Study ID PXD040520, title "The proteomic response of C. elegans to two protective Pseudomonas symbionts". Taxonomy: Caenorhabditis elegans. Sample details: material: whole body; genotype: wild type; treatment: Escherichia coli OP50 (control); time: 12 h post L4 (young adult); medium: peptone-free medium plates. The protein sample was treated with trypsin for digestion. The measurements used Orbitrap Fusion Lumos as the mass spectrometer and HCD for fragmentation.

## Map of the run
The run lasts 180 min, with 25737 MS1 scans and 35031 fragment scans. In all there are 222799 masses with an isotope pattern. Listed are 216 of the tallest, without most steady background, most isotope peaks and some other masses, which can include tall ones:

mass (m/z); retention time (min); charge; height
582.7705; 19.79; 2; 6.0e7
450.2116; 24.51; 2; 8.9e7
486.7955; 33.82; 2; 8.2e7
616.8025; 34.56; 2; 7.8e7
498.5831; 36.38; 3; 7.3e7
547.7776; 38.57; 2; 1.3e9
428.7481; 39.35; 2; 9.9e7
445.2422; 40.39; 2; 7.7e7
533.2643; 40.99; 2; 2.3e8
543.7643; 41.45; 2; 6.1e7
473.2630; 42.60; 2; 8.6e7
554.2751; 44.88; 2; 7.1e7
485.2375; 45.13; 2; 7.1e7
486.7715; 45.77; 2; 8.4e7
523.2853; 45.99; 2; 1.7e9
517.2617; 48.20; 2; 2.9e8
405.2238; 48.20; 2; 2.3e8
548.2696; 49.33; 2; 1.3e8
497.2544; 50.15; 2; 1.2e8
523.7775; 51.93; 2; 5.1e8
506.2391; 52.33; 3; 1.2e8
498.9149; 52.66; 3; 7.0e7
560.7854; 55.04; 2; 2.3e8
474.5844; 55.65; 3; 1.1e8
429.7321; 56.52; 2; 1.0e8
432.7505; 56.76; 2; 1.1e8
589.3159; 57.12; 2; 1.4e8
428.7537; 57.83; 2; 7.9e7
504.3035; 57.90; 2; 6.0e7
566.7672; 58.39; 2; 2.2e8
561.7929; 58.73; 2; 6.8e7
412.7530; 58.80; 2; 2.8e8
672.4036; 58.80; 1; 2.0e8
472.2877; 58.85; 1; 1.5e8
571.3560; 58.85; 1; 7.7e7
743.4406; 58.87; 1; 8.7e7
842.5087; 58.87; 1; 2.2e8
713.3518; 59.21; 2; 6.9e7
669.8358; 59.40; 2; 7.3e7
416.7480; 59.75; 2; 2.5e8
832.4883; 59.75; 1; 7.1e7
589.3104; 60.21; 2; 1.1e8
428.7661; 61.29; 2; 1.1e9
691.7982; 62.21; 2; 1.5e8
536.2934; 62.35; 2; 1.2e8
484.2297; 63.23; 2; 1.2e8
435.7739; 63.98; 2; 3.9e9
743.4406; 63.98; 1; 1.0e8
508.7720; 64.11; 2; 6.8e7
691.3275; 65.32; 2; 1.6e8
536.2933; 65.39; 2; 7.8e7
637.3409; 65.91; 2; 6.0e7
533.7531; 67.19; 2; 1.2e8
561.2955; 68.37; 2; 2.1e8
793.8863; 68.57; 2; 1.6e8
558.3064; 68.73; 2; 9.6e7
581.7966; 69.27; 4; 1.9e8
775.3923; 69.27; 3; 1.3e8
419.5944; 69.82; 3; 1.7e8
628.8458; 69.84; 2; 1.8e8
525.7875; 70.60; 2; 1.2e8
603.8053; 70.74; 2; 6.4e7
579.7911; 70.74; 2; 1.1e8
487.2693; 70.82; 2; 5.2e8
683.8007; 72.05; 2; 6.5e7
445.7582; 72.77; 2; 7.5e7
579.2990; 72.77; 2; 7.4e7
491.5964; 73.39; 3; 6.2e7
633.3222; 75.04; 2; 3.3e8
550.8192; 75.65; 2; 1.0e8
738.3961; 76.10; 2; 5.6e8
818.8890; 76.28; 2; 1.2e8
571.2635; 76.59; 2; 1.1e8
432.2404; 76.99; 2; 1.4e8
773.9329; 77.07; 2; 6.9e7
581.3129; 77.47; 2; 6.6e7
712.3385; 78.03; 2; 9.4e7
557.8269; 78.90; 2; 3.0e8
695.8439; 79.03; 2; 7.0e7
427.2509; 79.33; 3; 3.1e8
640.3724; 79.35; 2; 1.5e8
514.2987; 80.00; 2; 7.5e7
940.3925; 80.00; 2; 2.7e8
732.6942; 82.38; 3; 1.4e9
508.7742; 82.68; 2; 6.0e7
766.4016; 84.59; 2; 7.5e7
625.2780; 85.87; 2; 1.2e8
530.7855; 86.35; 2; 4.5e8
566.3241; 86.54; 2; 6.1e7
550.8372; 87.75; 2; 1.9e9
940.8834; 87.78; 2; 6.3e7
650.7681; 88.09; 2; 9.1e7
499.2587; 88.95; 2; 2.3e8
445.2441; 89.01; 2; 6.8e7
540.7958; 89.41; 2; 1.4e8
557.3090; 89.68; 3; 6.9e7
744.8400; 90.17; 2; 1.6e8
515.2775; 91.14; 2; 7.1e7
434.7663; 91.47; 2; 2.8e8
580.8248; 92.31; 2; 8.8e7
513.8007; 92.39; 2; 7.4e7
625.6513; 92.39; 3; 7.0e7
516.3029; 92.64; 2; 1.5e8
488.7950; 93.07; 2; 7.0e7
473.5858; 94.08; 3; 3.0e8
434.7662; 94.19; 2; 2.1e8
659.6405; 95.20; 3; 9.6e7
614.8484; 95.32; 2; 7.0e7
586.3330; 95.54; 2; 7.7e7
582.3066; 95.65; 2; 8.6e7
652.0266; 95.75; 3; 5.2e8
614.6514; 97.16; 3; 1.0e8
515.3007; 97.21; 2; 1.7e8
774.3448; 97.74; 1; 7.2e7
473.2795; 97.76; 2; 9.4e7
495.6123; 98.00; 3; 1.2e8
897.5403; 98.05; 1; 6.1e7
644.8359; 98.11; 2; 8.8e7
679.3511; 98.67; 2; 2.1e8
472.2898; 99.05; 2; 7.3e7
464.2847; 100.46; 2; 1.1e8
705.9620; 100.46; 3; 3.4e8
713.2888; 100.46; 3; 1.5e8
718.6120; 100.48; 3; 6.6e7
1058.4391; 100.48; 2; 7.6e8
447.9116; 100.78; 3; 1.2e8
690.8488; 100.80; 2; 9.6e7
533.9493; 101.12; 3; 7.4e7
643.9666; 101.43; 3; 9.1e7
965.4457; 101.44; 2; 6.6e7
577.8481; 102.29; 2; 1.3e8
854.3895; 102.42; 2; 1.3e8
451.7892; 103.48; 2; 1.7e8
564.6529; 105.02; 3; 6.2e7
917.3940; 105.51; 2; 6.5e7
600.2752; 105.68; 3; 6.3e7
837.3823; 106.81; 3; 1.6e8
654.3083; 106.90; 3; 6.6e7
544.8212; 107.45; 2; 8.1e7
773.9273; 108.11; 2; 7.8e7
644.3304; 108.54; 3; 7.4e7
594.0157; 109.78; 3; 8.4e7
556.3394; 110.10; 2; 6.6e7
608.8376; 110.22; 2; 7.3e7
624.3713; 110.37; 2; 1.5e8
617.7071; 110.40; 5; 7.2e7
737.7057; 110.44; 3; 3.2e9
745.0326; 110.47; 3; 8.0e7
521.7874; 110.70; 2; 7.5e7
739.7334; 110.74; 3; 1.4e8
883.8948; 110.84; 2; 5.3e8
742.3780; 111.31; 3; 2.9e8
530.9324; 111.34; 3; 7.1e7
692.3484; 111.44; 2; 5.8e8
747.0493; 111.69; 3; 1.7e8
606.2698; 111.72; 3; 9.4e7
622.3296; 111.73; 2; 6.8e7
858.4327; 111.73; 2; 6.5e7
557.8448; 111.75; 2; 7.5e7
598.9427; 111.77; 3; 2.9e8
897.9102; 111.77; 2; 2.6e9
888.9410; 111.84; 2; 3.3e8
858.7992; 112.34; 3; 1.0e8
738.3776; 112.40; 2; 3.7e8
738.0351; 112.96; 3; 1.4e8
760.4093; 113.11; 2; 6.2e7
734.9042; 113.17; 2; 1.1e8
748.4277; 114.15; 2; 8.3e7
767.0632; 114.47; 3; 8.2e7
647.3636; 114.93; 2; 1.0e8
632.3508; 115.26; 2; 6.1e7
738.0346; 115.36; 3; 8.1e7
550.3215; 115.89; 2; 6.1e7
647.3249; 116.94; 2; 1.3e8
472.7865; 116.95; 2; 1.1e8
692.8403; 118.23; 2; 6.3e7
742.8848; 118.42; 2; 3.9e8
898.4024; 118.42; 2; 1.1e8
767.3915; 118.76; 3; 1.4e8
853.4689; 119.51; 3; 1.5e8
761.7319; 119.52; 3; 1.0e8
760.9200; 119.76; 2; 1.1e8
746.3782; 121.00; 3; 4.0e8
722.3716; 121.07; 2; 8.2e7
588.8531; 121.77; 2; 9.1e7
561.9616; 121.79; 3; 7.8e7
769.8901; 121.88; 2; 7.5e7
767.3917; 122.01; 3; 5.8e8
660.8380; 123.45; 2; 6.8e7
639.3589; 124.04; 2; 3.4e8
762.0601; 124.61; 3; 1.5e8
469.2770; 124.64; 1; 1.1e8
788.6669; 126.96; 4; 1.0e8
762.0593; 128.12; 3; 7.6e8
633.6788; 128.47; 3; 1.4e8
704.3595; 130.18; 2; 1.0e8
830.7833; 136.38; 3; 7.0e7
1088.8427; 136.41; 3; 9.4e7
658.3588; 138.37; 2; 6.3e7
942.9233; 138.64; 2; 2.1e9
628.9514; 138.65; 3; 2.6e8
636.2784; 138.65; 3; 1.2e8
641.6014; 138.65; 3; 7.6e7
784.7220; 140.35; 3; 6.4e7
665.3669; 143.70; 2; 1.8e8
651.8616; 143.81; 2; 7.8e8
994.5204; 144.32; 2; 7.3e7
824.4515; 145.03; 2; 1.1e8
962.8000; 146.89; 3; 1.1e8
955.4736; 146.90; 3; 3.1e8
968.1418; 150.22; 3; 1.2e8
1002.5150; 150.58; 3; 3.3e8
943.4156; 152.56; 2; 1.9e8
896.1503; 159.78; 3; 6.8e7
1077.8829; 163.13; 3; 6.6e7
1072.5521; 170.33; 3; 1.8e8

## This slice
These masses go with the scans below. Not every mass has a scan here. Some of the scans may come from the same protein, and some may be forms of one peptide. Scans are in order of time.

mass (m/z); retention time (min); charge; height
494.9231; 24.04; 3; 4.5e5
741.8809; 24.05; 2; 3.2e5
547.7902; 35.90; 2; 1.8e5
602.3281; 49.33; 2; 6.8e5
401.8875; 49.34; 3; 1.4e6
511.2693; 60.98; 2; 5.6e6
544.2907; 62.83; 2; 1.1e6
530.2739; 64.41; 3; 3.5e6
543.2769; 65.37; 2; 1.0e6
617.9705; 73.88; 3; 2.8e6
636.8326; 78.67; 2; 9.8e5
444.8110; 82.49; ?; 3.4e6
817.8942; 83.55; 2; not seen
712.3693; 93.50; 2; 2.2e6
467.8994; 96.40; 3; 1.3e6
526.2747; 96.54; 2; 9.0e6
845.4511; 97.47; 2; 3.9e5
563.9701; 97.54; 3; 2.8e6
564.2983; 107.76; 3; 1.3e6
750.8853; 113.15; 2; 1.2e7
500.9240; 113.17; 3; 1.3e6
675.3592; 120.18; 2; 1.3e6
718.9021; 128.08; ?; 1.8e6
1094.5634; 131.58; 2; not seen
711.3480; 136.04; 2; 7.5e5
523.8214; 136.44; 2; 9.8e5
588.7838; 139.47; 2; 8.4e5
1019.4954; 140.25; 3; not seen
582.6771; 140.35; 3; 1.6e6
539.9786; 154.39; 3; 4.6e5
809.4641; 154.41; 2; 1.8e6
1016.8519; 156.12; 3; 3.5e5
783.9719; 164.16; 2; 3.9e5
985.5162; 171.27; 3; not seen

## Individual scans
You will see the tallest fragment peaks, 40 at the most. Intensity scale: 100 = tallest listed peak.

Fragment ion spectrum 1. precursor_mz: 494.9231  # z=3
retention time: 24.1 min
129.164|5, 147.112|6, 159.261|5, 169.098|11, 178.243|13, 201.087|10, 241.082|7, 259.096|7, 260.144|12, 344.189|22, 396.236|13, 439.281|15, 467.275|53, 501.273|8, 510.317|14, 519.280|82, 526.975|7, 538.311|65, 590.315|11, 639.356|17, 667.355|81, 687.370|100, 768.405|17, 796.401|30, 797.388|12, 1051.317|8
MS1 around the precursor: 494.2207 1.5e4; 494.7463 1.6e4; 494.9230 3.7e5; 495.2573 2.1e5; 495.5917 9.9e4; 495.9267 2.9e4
Candidate: RAPAAAEEPAPSTSK
Reliability: almost certain
Could also be: none
What each peak is: 147.112 = y1+, 169.098 = AP internal, 201.087 = AE internal, 241.082 = EE-H2O internal, 259.096 = EE internal, 260.144 = y5++, 344.189 = y7++, 396.236 = b4+, 439.281 = a5+, 467.275 = b5+, 501.273 = y5-H2O+, 510.317 = a6+, 519.280 = y5+, 538.311 = b6+, 590.315 = y6+, 639.356 = a7+, 667.355 = b7+, 687.370 = y7+, 768.405 = a8+, 796.401 = b8+

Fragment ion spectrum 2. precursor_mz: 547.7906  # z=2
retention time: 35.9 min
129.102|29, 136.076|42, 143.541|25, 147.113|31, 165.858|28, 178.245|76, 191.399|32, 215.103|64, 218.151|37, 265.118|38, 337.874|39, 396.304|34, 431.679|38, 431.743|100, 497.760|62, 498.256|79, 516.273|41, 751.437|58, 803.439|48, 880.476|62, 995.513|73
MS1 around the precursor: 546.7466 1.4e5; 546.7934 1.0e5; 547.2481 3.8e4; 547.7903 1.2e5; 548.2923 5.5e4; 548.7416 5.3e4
Candidate: VDEYKEIAK
Reliability: highly likely
Could also be: none
What each peak is: 129.102 = y1-H2O+, 136.076 = Y immonium, 147.113 = y1+, 215.103 = b2+, 218.151 = y2+, 431.743 = y7-H2O++, 498.256 = y8++, 751.437 = y6+, 880.476 = y7+, 995.513 = y8+

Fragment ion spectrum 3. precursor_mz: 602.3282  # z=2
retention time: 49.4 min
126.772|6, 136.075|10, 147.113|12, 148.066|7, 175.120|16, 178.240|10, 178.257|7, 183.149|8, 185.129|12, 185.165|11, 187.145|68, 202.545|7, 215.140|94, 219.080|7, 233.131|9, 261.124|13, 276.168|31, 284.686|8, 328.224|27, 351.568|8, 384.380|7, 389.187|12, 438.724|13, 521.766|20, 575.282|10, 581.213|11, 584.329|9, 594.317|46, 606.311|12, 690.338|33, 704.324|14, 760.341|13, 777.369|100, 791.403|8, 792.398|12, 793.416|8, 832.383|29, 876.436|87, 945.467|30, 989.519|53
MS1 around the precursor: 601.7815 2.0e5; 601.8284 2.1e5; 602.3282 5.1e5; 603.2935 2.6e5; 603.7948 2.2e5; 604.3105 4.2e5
Candidate: TLIVSSYQHR
Reliability: almost certain
Could also be: none
What each peak is: 136.075 = Y immonium, 175.120 = y1+, 187.145 = a2+, 215.140 = b2+, 328.224 = b3+, 389.187 = y6++, 438.724 = y7++, 690.338 = y5+, 760.341 = y6-NH3+, 777.369 = y6+, 876.436 = y7+, 989.519 = y8+
Probable second peptide in the scan: YPIQESPDTR [z=2] - 261.124 = b2+, 276.168 = y2+, 575.282 = y5+, 704.324 = y6+, 832.383 = y7+, 945.467 = y8+

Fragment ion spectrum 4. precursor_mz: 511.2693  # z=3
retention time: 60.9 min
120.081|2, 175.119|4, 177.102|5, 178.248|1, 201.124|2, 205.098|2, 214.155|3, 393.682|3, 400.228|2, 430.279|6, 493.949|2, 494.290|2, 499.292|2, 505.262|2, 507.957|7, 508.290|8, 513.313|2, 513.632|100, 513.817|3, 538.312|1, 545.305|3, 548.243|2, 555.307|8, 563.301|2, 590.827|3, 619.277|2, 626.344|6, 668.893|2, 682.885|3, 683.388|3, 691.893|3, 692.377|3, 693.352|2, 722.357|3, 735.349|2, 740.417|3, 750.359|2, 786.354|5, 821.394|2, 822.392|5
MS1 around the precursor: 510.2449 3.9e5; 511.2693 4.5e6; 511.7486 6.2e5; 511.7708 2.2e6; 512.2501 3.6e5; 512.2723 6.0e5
Candidate: unidentified

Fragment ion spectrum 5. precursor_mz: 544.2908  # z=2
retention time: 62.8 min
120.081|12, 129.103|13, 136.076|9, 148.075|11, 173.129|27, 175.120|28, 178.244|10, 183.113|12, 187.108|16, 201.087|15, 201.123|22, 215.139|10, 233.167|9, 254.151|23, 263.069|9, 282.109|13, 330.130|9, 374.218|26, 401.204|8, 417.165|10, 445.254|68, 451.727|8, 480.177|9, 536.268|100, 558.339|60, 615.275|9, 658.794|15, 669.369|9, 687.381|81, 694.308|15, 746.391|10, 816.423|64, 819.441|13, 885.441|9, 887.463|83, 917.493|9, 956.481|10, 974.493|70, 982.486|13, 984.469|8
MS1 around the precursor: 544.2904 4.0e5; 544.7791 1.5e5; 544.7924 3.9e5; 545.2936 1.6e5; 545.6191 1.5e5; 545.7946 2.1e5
Candidate: LSAEEIAAQR
Reliability: almost certain
Could also be: none
What each peak is: 173.129 = a2+, 175.120 = y1+, 183.113 = b2-H2O+, 201.087 = AE internal, 201.123 = b2+, 254.151 = b3-H2O+, 330.130 = AEE internal, 374.218 = y3+, 401.204 = b4+, 417.165 = SAEE internal, 445.254 = y4+, 558.339 = y5+, 669.369 = y6-H2O+, 687.381 = y6+, 816.423 = y7+, 887.463 = y8+, 956.481 = y9-H2O+, 974.493 = y9+

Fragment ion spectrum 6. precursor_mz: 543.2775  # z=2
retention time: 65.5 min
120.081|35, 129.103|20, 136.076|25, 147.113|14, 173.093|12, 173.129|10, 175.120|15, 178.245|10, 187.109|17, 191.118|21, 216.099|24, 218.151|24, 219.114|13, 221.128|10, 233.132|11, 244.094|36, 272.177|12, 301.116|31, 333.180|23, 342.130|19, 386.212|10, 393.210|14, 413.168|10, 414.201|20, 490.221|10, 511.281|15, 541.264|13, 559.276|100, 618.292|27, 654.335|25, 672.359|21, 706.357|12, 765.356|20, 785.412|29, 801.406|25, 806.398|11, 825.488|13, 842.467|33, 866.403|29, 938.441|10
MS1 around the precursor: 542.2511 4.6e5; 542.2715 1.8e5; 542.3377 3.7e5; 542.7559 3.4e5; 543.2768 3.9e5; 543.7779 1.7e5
Candidate: NEGLIPEN[Deamidated]AK
Reliability: almost certain
Could also be: none
What each peak is: 129.103 = y1-H2O+, 147.113 = y1+, 216.099 = a2+, 218.151 = y2+, 244.094 = b2+, 301.116 = b3+, 333.180 = y3+, 342.130 = PEN[Deamidated] internal, 413.168 = PEN[Deamidated]A internal, 414.201 = b4+, 541.264 = y5-H2O+, 559.276 = y5+, 672.359 = y6+, 842.467 = y8+

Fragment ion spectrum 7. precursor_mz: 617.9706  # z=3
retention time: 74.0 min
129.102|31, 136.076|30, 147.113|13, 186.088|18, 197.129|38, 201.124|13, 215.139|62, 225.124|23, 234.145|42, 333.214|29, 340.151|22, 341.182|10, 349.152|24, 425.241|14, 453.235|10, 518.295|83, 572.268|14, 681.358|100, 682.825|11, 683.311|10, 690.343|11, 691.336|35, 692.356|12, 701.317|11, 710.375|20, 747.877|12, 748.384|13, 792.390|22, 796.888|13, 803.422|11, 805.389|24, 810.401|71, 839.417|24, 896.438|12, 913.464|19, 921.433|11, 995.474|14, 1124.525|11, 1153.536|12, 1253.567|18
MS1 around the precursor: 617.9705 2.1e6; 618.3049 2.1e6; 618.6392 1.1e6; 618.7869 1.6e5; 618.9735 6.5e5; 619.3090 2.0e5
Candidate: ELDLKEEGQEYGQVSK
Reliability: almost certain
Could also be: none
What each peak is: 129.102 = y1-H2O+, 136.076 = Y immonium, 147.113 = y1+, 186.088 = GQ internal, 215.139 = a2+, 225.124 = b2-H2O+, 234.145 = y2+, 333.214 = y3+, 340.151 = b3-H2O+, 341.182 = y6++, 349.152 = YGQ internal, 453.235 = b4-H2O+, 518.295 = y5+, 681.358 = y6+, 682.825 = y12-NH3++, 691.336 = y12++, 710.375 = b6-H2O+, 747.877 = y13++, 748.384 = y13++ iso1, 792.390 = y7-H2O+, 805.389 = y14++, 810.401 = y7+, 839.417 = b7-H2O+, 896.438 = b8-H2O+, 921.433 = y8-NH3+, 995.474 = y9+, 1124.525 = y10+, 1153.536 = b10-H2O+, 1253.567 = y11+

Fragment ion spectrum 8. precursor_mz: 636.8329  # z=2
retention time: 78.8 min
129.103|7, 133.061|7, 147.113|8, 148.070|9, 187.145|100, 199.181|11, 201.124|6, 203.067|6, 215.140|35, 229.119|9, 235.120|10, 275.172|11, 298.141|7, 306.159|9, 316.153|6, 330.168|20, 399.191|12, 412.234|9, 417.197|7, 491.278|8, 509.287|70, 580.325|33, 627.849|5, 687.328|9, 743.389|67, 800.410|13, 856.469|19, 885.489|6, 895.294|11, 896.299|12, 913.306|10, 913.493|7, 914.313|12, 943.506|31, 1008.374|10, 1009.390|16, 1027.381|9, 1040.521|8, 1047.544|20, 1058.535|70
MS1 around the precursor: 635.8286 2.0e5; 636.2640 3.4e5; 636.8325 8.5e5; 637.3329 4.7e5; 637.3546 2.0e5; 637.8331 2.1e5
Candidate: SIESIYNKYR
Reliability: almost certain
Could also be: none
What each peak is: 201.124 = b2+, 330.168 = b3+, 399.191 = b4-H2O+, 417.197 = b4+, 580.325 = y4+, 743.389 = y5+, 856.469 = y6+, 943.506 = y7+

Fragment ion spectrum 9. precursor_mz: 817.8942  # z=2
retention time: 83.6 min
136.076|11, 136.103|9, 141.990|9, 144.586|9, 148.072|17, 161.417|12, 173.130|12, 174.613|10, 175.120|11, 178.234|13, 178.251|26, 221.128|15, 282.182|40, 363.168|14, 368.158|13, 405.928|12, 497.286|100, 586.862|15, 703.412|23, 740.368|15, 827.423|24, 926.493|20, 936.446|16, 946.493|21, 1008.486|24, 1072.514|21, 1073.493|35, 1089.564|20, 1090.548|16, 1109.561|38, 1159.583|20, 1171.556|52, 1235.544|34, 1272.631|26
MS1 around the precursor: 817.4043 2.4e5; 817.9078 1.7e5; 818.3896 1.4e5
Candidate: YAQYYQDAGISTVR
Reliability: highly likely
Could also be: none
What each peak is: 136.076 = Y immonium, 175.120 = y1+, 363.168 = b3+, 703.412 = y7+, 946.493 = y9+, 1109.561 = y10+, 1272.631 = y11+
Probable second peptide in the scan: VSLVYGQM[Oxidation]NEPPGAR [z=2] - 497.286 = y5+, 740.368 = y7+, 1008.486 = b9+, 1235.544 = y11+

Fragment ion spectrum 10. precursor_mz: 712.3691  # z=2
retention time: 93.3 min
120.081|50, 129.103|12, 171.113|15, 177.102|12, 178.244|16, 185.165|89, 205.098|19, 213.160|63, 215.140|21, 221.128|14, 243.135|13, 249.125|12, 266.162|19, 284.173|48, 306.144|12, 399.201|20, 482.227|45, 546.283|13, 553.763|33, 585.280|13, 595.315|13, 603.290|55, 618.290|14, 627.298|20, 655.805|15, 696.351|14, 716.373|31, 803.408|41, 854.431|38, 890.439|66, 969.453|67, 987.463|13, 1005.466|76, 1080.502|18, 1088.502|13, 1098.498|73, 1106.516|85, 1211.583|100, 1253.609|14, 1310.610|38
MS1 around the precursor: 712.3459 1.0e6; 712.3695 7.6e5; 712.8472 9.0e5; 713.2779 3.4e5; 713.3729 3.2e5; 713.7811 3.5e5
Candidate: VILEDGTTIGYDK
Reliability: almost certain
Could also be: none
What each peak is: 129.103 = y1-H2O+, 185.165 = a2+, 213.160 = b2+, 215.140 = TI internal, 243.135 = LE internal, 399.201 = y7++, 482.227 = y4+, 595.315 = y5+, 696.351 = y6+, 854.431 = y8+, 969.453 = y9+, 1080.502 = y10-H2O+, 1098.498 = y10+, 1211.583 = y11+
Probable second peptide in the scan: IGFTDSSIGFDHK [z=2] - 171.113 = b2+, 284.173 = y2+, 603.290 = y5+, 716.373 = y6+, 803.408 = y7+, 890.439 = y8+, 1005.466 = y9+, 1106.516 = y10+, 1310.610 = y12+

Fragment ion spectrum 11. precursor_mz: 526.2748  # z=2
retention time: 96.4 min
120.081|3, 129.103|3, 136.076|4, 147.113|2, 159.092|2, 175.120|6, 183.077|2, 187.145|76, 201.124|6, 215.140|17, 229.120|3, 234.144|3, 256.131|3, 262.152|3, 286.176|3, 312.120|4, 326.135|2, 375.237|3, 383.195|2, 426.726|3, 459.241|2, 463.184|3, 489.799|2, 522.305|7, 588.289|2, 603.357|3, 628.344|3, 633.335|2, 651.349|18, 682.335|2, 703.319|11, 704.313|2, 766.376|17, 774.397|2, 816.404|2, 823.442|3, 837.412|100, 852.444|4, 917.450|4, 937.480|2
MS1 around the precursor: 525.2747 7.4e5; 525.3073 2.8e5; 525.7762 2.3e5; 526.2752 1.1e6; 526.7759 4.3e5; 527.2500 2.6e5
Candidate: TIADEFISR
Reliability: almost certain
Could also be: none
What each peak is: 120.081 = F immonium, 175.120 = y1+, 187.145 = a2+, 201.124 = IS internal, 215.140 = b2+, 262.152 = y2+, 286.176 = b3+, 375.237 = y3+, 383.195 = b4-H2O+, 463.184 = ADEF internal, 522.305 = y4+, 633.335 = y5-H2O+, 651.349 = y5+, 766.376 = y6+, 837.412 = y7+

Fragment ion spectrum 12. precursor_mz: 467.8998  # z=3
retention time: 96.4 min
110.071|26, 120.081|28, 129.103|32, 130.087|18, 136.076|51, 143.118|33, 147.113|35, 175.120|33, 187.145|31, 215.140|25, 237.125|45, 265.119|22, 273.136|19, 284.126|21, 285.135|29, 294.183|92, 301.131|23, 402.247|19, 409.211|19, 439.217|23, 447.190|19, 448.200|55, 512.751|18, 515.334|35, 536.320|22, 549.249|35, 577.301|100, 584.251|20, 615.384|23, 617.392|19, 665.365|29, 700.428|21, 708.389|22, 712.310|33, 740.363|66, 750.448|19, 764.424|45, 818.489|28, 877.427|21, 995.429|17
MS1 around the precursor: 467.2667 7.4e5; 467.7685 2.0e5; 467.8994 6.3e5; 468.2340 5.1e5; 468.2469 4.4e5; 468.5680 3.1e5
Candidate: ITYFHYPADFK
Reliability: almost certain
Could also be: none
What each peak is: 110.071 = H immonium, 120.081 = F immonium, 129.103 = y1-H2O+, 130.087 = y1-NH3+, 136.076 = Y immonium, 147.113 = y1+, 187.145 = a2+, 215.140 = b2+, 237.125 = TY-CO internal, 265.119 = TY internal, 273.136 = HY-CO internal, 284.126 = PAD internal, 285.135 = FH internal, 294.183 = y2+, 301.131 = HY internal, 409.211 = y3+, 439.217 = y7++, 447.190 = YPAD internal, 448.200 = YFH internal, 512.751 = y8++, 549.249 = TYFH internal, 577.301 = y5+, 740.363 = y6+, 877.427 = y7+

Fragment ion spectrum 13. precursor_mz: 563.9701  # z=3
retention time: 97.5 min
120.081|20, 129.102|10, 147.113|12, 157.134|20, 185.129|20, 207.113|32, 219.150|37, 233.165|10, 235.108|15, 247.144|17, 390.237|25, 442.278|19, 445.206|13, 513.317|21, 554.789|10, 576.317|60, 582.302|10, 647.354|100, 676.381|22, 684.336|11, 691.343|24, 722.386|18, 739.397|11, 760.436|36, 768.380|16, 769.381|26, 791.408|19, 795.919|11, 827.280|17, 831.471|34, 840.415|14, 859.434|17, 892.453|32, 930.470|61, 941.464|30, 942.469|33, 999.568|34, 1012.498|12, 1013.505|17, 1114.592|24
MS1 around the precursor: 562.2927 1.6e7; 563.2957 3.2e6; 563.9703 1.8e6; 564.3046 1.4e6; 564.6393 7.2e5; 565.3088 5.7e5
Candidate: VFNSKDPAAIAWGSVK
Reliability: almost certain
Could also be: none
What each peak is: 120.081 = F immonium, 129.102 = y1-H2O+, 147.113 = y1+, 157.134 = AI-CO internal, 185.129 = AI internal, 219.150 = a2+, 247.144 = b2+, 390.237 = y4+, 445.206 = NSKD internal, 576.317 = b5+, 647.354 = y6+, 691.343 = b6+, 722.386 = y14++, 760.436 = y7+, 795.919 = y15++, 831.471 = y8+, 859.434 = b8+, 930.470 = b9+, 999.568 = y10+, 1114.592 = b11+

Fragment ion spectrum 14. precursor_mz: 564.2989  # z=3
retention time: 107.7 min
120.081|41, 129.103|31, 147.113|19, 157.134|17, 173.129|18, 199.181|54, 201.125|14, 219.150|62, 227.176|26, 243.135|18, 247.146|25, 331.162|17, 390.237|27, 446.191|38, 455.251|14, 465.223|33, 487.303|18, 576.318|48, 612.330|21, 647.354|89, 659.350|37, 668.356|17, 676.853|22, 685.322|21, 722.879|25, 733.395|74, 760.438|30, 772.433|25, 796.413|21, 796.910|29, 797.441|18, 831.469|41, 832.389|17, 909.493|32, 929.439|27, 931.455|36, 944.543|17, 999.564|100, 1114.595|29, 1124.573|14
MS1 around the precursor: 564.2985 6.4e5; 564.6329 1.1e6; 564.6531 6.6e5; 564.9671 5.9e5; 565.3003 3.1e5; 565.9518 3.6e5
Against scan 13, the neutral mass is about 0.99 Da heavier. The peaks in common include that scan's b2+, y1+, y4+, y6+, y7+, y8+ and y10+. Moved by the same mass, divided by the ion's charge: scan 13's b9+ to 931.455, y14++ to 722.879, y15++ to 796.413.
Candidate: VFN[Deamidated]SKDPAAIAWGSVK
Reliability: highly likely
Could also be: none
What each peak is: 120.081 = F immonium, 129.103 = y1-H2O+, 147.113 = y1+, 219.150 = a2+, 247.146 = b2+, 331.162 = N[Deamidated]SK internal, 390.237 = y4+, 446.191 = N[Deamidated]SKD internal, 576.318 = y5+, 647.354 = y6+, 722.879 = y14++, 760.438 = y7+, 796.413 = y15++, 796.910 = y15++ iso1, 831.469 = y8+, 931.455 = b9+, 999.564 = y10+, 1114.595 = y11+

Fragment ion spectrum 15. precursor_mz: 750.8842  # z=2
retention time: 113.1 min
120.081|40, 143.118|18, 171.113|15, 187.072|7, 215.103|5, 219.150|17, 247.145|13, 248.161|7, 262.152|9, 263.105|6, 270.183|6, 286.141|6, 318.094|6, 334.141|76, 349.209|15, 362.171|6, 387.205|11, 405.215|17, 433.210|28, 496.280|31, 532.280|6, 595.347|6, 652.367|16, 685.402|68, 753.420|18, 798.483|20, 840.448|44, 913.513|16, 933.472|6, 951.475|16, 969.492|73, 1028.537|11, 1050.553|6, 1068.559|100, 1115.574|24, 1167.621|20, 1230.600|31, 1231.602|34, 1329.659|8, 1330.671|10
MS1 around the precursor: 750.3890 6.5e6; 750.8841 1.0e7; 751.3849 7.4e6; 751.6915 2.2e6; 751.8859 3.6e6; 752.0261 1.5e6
Candidate: ADFVVESTGVFTTK
Reliability: almost certain
Could also be: none
What each peak is: 120.081 = F immonium, 187.072 = b2+, 219.150 = FV-CO internal, 247.145 = FV internal, 248.161 = y2+, 263.105 = DF internal, 334.141 = b3+, 349.209 = y3+, 362.171 = DFV internal, 405.215 = a4+, 433.210 = b4+, 496.280 = y4+, 532.280 = b5+, 595.347 = y5+, 652.367 = y6+, 753.420 = y7+, 840.448 = y8+, 951.475 = y9-H2O+, 969.492 = y9+, 1050.553 = y10-H2O+, 1068.559 = y10+, 1167.621 = y11+

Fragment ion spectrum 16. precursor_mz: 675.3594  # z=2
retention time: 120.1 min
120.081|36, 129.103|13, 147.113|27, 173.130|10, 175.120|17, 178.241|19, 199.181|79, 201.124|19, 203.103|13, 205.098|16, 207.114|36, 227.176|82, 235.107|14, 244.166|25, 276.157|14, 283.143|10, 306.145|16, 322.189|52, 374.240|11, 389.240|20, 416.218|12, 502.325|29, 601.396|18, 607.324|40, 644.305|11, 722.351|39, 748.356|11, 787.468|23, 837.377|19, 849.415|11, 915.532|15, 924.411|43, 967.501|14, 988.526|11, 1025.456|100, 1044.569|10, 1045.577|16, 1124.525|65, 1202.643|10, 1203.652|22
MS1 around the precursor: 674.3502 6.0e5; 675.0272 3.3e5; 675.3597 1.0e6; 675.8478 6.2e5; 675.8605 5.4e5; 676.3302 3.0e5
Candidate: FGTEQWVLLEK
Reliability: almost certain
Could also be: none
What each peak is: 120.081 = F immonium, 129.103 = y1-H2O+, 147.113 = y1+, 205.098 = b2+, 276.157 = y2+, 306.145 = b3+, 389.240 = y3+, 502.325 = y4+, 601.396 = y5+, 787.468 = y6+, 915.532 = y7+, 1044.569 = y8+, 1202.643 = y10+

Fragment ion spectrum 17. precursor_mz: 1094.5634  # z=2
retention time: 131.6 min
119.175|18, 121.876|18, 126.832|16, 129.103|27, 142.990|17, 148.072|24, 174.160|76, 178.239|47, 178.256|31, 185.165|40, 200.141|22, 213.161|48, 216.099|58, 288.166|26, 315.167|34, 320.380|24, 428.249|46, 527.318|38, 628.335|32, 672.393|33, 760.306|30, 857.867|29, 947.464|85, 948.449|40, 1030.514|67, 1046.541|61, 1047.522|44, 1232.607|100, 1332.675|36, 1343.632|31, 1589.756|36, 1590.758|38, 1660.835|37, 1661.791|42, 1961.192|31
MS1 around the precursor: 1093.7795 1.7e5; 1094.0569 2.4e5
Candidate: no peptide assigned

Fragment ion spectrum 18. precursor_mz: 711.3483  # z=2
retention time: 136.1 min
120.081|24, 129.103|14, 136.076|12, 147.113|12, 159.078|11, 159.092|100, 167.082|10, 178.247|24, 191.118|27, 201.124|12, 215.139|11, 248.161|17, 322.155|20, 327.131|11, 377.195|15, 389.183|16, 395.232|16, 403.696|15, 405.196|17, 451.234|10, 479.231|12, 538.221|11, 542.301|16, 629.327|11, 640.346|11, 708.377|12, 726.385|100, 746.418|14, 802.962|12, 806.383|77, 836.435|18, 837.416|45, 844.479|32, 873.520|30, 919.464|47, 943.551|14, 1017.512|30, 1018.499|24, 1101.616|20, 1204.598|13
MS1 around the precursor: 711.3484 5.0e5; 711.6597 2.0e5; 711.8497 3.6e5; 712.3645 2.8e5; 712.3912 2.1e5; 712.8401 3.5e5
Candidate: AFWYQPSFFTK
Reliability: almost certain
Could also be: none
What each peak is: 120.081 = F immonium, 129.103 = y1-H2O+, 136.076 = Y immonium, 147.113 = y1+, 159.092 = W immonium, 191.118 = a2+, 248.161 = y2+, 377.195 = a3+, 389.183 = YQP internal, 395.232 = y3+, 405.196 = b3+, 479.231 = PSFF internal, 542.301 = y4+, 629.327 = y5+, 708.377 = y6-H2O+, 726.385 = y6+, 836.435 = y7-H2O+, 837.416 = y7-NH3+, 1017.512 = y8+

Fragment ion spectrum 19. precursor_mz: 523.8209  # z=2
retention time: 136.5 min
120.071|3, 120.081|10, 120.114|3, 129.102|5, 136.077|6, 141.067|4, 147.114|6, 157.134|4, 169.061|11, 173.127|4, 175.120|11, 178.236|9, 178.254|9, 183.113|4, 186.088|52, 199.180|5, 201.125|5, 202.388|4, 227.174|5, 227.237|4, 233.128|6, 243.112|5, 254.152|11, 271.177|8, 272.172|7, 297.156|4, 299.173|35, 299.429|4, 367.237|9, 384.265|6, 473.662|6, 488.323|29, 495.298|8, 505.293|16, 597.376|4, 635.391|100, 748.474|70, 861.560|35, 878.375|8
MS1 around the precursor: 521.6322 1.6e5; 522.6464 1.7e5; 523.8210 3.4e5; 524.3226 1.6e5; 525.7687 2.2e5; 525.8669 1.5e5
Candidate: ANLLFSLIR
Reliability: almost certain
Could also be: none
What each peak is: 120.081 = F immonium, 169.061 = b2-NH3+, 173.127 = SL-CO internal, 175.120 = y1+, 183.113 = SL-H2O internal, 186.088 = b2+, 199.180 = LL-CO internal, 201.125 = SL internal, 227.174 = LL internal, 271.177 = a3+, 299.173 = b3+, 384.265 = y3-NH3+, 488.323 = y4+, 635.391 = y5+, 748.474 = y6+, 861.560 = y7+

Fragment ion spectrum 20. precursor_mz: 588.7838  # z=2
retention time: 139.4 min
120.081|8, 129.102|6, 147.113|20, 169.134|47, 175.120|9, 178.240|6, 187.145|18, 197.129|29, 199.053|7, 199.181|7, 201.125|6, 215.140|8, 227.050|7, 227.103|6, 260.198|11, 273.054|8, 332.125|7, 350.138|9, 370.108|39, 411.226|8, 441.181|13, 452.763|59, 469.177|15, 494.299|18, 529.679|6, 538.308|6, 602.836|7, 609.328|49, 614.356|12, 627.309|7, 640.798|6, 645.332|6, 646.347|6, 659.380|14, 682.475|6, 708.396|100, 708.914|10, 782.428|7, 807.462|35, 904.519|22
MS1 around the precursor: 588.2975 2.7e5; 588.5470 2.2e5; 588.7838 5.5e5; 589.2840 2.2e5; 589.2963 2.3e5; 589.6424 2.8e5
Candidate: C[Pyro-carbamidomethyl]EPVVDSFIK
Reliability: more likely than not
Could also be: none
What each peak is: 120.081 = F immonium, 129.102 = y1-H2O+, 147.113 = y1+, 169.134 = PV-CO internal, 197.129 = PV internal, 227.103 = EP internal, 260.198 = y2+, 273.054 = b2+, 332.125 = DSF-H2O internal, 350.138 = DSF internal, 370.108 = b3+, 411.226 = PVVD internal, 441.181 = a4+, 452.763 = y8++, 469.177 = b4+, 494.299 = y4+, 609.328 = y5+, 708.396 = y6+, 807.462 = y7+, 904.519 = y8+

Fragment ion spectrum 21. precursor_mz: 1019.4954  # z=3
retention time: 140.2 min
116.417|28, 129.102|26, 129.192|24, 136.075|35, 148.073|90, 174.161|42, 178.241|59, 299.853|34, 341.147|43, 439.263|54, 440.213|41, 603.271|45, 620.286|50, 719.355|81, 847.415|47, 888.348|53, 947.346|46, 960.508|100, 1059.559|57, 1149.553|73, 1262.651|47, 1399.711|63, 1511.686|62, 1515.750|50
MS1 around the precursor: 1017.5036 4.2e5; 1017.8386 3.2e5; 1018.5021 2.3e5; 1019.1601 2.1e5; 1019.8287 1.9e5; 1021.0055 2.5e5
Candidate: IEKDGLDSQYLFMDPNEVLQVQEESK picked at isotope +2
Reliability: highly likely
Could also be: none
What each peak is: 129.102 = y1-H2O+, 136.075 = Y immonium, 341.147 = PNE internal, 440.213 = PNEV internal, 603.271 = y5-NH3+, 620.286 = y5+, 719.355 = y6+, 847.415 = y7+, 960.508 = y8+, 1059.559 = y9+, 1149.553 = b10+, 1262.651 = b11+, 1399.711 = y12+

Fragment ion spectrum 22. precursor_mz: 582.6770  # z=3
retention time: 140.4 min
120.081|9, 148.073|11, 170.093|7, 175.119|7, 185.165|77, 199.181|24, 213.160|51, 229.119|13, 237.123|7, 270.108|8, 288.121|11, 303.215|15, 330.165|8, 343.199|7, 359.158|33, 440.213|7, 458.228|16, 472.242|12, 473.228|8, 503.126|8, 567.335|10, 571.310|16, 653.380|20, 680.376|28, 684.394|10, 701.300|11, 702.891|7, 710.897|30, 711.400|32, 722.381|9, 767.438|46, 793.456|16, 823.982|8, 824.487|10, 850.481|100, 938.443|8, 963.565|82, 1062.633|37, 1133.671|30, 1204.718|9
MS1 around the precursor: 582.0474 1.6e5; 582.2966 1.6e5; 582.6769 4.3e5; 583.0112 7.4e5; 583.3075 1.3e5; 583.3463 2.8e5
Candidate: VLIDTAAVLGLVYDRK
Reliability: almost certain
Could also be: none
What each peak is: 185.165 = a2+, 213.160 = b2+, 229.119 = ID internal, 270.108 = DTA-H2O internal, 288.121 = DTA internal, 303.215 = y2+, 330.165 = IDT internal, 343.199 = TAAV internal, 359.158 = DTAA internal, 567.335 = y10++, 653.380 = y12++, 680.376 = y5+, 684.394 = b7+, 710.897 = y13++, 711.400 = y13++ iso1, 767.438 = y14++, 793.456 = y6+, 823.982 = y15++, 824.487 = y15++ iso1, 850.481 = y7+, 963.565 = y8+, 1062.633 = y9+, 1133.671 = y10+, 1204.718 = y11+

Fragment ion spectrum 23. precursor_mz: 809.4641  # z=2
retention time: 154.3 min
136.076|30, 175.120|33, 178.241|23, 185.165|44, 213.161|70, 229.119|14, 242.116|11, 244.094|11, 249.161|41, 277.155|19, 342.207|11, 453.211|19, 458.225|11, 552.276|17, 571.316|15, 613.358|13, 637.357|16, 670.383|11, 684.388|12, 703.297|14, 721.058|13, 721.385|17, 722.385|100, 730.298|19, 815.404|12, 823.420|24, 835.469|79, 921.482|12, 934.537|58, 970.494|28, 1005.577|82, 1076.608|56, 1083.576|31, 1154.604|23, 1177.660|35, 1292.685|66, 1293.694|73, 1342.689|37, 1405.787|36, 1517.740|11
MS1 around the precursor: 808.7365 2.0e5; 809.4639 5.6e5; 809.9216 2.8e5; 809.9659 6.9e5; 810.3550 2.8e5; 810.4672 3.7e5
Against scan 22, the neutral mass is about 128.10 Da lighter. The peaks in common include scan 22's b2+ and b7+. Moved by the same mass: scan 22's y2+ to 175.120 (y1+ here), y5+ to 552.276 (y4+ here), y7+ to 722.385 (y6+ here), y8+ to 835.469 (y7+ here), y9+ to 934.537 (y8+ here).
Candidate: VLIDTAAVLGLVYDR
Reliability: almost certain
Could also be: none
What each peak is: 136.076 = Y immonium, 175.120 = y1+, 185.165 = a2+, 213.161 = b2+, 229.119 = ID internal, 453.211 = y3+, 552.276 = y4+, 613.358 = b6+, 684.388 = b7+, 722.385 = y6+, 835.469 = y7+, 934.537 = y8+, 1005.577 = y9+, 1076.608 = y10+, 1177.660 = y11+, 1292.685 = y12+, 1293.694 = y12+ iso1, 1405.787 = y13+

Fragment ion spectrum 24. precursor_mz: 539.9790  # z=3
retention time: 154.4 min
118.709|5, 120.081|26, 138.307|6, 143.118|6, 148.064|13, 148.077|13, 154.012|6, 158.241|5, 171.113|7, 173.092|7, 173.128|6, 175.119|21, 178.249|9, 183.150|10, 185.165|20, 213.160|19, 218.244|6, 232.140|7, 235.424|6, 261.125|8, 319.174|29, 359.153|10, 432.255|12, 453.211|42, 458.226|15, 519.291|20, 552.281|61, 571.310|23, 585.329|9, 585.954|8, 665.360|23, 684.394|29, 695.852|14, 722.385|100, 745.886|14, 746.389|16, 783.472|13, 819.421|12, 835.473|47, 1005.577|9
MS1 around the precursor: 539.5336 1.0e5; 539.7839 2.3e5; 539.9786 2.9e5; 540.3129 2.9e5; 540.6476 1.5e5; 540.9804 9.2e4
The same neutral mass as scan 23, in a different charge state and at about the same time. The peaks in common include that scan's b2+, b7+, y1+, y3+, y4+, y6+, y7+ and y9+.
Candidate: VLIDTAAVLGLVYDR
Reliability: almost certain
Could also be: none
What each peak is: 143.118 = AV-CO internal, 171.113 = AV internal, 173.092 = TA internal, 175.119 = y1+, 185.165 = a2+, 213.160 = b2+, 453.211 = y3+, 552.281 = y4+, 665.360 = y5+, 684.394 = b7+, 722.385 = y6+, 783.472 = b8+, 835.473 = y7+, 1005.577 = y9+

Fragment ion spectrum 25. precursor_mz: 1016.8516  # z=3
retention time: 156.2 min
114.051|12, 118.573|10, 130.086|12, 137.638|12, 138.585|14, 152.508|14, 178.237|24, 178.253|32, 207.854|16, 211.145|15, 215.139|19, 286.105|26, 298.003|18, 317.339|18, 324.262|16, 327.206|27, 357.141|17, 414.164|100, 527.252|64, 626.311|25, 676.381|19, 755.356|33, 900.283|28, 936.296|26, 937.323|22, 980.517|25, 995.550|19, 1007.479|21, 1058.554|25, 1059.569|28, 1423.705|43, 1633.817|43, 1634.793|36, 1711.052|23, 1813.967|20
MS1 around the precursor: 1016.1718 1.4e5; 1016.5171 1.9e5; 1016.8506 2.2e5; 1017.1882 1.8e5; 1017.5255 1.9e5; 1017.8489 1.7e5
Candidate: unknown

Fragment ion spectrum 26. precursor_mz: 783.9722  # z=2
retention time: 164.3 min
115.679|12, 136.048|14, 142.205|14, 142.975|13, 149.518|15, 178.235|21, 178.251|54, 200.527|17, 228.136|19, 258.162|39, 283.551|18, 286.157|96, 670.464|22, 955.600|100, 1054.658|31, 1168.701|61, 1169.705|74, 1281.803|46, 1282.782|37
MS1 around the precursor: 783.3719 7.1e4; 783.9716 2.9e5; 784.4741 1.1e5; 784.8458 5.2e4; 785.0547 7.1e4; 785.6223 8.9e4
Candidate: VWINVGDIILVGLR
Reliability: highly likely
Could also be: none
What each peak is: 228.136 = IN internal, 258.162 = a2+, 286.157 = b2+, 670.464 = y6+, 955.600 = y9+, 1054.658 = y10+, 1168.701 = y11+, 1169.705 = y11+ iso1, 1281.803 = y12+

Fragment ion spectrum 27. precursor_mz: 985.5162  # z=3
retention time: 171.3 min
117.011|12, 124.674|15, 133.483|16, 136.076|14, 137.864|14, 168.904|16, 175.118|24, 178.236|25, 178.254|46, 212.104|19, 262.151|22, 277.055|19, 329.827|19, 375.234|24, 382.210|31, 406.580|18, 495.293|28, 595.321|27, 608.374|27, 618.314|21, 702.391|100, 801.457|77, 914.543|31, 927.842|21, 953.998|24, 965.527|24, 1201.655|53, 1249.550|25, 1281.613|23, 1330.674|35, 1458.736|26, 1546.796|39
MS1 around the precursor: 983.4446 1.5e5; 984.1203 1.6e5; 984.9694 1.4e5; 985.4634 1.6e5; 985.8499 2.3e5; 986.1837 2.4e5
Candidate: NPAVLILDEATSALDTESEALVQQALSR
Reliability: almost certain
Could also be: none
What each peak is: 175.118 = y1+, 212.104 = b2+, 262.151 = y2+, 375.234 = y3+, 382.210 = b4+, 495.293 = b5+, 608.374 = b6+, 702.391 = y6+, 801.457 = y7+, 914.543 = y8+, 965.527 = b9+, 1201.655 = y11+, 1330.674 = y12+, 1546.796 = y14+

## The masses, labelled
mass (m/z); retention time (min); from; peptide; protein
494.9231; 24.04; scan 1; RAPAAAEEPAPSTSK; wah-1
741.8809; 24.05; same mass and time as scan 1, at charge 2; RAPAAAEEPAPSTSK; wah-1
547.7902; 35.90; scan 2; VDEYKEIAK; wah-1
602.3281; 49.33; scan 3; TLIVSSYQHR; cif-1
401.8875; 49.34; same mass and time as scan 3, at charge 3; TLIVSSYQHR; cif-1
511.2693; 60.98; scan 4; unknown; -
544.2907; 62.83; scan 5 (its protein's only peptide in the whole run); LSAEEIAAQR; ZC262.2 (rests on one peptide)
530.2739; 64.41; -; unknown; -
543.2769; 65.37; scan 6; NEGLIPEN[Deamidated]AK; eif-1.a
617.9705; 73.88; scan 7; ELDLKEEGQEYGQVSK; eif-1.a
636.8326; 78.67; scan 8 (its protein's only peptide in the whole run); SIESIYNKYR; F37A4.4 (rests on one peptide)
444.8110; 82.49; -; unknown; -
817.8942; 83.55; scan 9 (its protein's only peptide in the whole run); YAQYYQDAGISTVR; Transmembrane protein 53 (Q22750) (rests on one peptide)
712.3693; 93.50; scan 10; VILEDGTTIGYDK; wah-1
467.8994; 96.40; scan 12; ITYFHYPADFK; wah-1
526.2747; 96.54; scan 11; TIADEFISR; fat-7
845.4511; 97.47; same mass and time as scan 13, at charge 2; VFNSKDPAAIAWGSVK; gpd-4 (or a close relative)
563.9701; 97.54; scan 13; VFNSKDPAAIAWGSVK; gpd-4 (or a close relative)
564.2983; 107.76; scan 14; VFN[Deamidated]SKDPAAIAWGSVK; gpd-4 (or a close relative)
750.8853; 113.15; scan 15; ADFVVESTGVFTTK; gpd-4 (or a close relative)
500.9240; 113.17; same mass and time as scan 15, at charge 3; ADFVVESTGVFTTK; gpd-4 (or a close relative)
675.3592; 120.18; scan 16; FGTEQWVLLEK; cif-1
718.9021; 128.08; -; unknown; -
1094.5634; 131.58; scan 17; unknown; -
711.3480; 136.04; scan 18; AFWYQPSFFTK; wah-1
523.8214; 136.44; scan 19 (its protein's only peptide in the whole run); ANLLFSLIR; npp-3 (rests on one peptide)
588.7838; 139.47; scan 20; C[Pyro-carbamidomethyl]EPVVDSFIK (uncertain); cif-1, if the peptide is right
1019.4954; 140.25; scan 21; IEKDGLDSQYLFMDPNEVLQVQEESK picked at isotope +2; fat-7
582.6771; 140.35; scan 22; VLIDTAAVLGLVYDRK; fat-7
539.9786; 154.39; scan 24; VLIDTAAVLGLVYDR; fat-7
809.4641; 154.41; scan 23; VLIDTAAVLGLVYDR; fat-7
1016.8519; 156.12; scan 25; unknown; -
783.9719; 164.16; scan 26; VWINVGDIILVGLR; eif-1.a
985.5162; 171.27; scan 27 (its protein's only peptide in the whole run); NPAVLILDEATSALDTESEALVQQALSR; haf-2 (rests on one peptide)

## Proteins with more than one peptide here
- Scans 1, 2, 10, 12 and 18: 5 peptides of Pyr_redox_2 domain-containing protein (wah-1, Q9U229). These scans cover residues 191-205, 351-363, 389-399, 591-601 and 674-682 of its 700 residues.
- Scans 3 and 16: 2 peptides of COP9/Signalosome and eIF3 complex-shared subunit 1 (cif-1, Q94261). These scans cover residues 343-352 and 354-364 of its 390 residues. Scan 20 may belong here too.
- Scans 6, 7 and 26: 3 peptides of Eukaryotic translation initiation factor 4C (eif-1.a, Q9TXU7). These scans cover residues 25-40, 69-82 and 105-114 of its 216 residues.
- Scans 11, 21, 22, 23 and 24: 4 peptides of Delta(9)-fatty-acid desaturase fat-7 (fat-7, G5EGH6). These scans cover residues 13-38 and 298-322 of its 338 residues.
- Scans 13, 14 and 15: 2 peptides of Glyceraldehyde-3-phosphate dehydrogenase 4 (gpd-4, P17331). These scans cover residues 81-110 of its 341 residues. Each could also come from a close relative.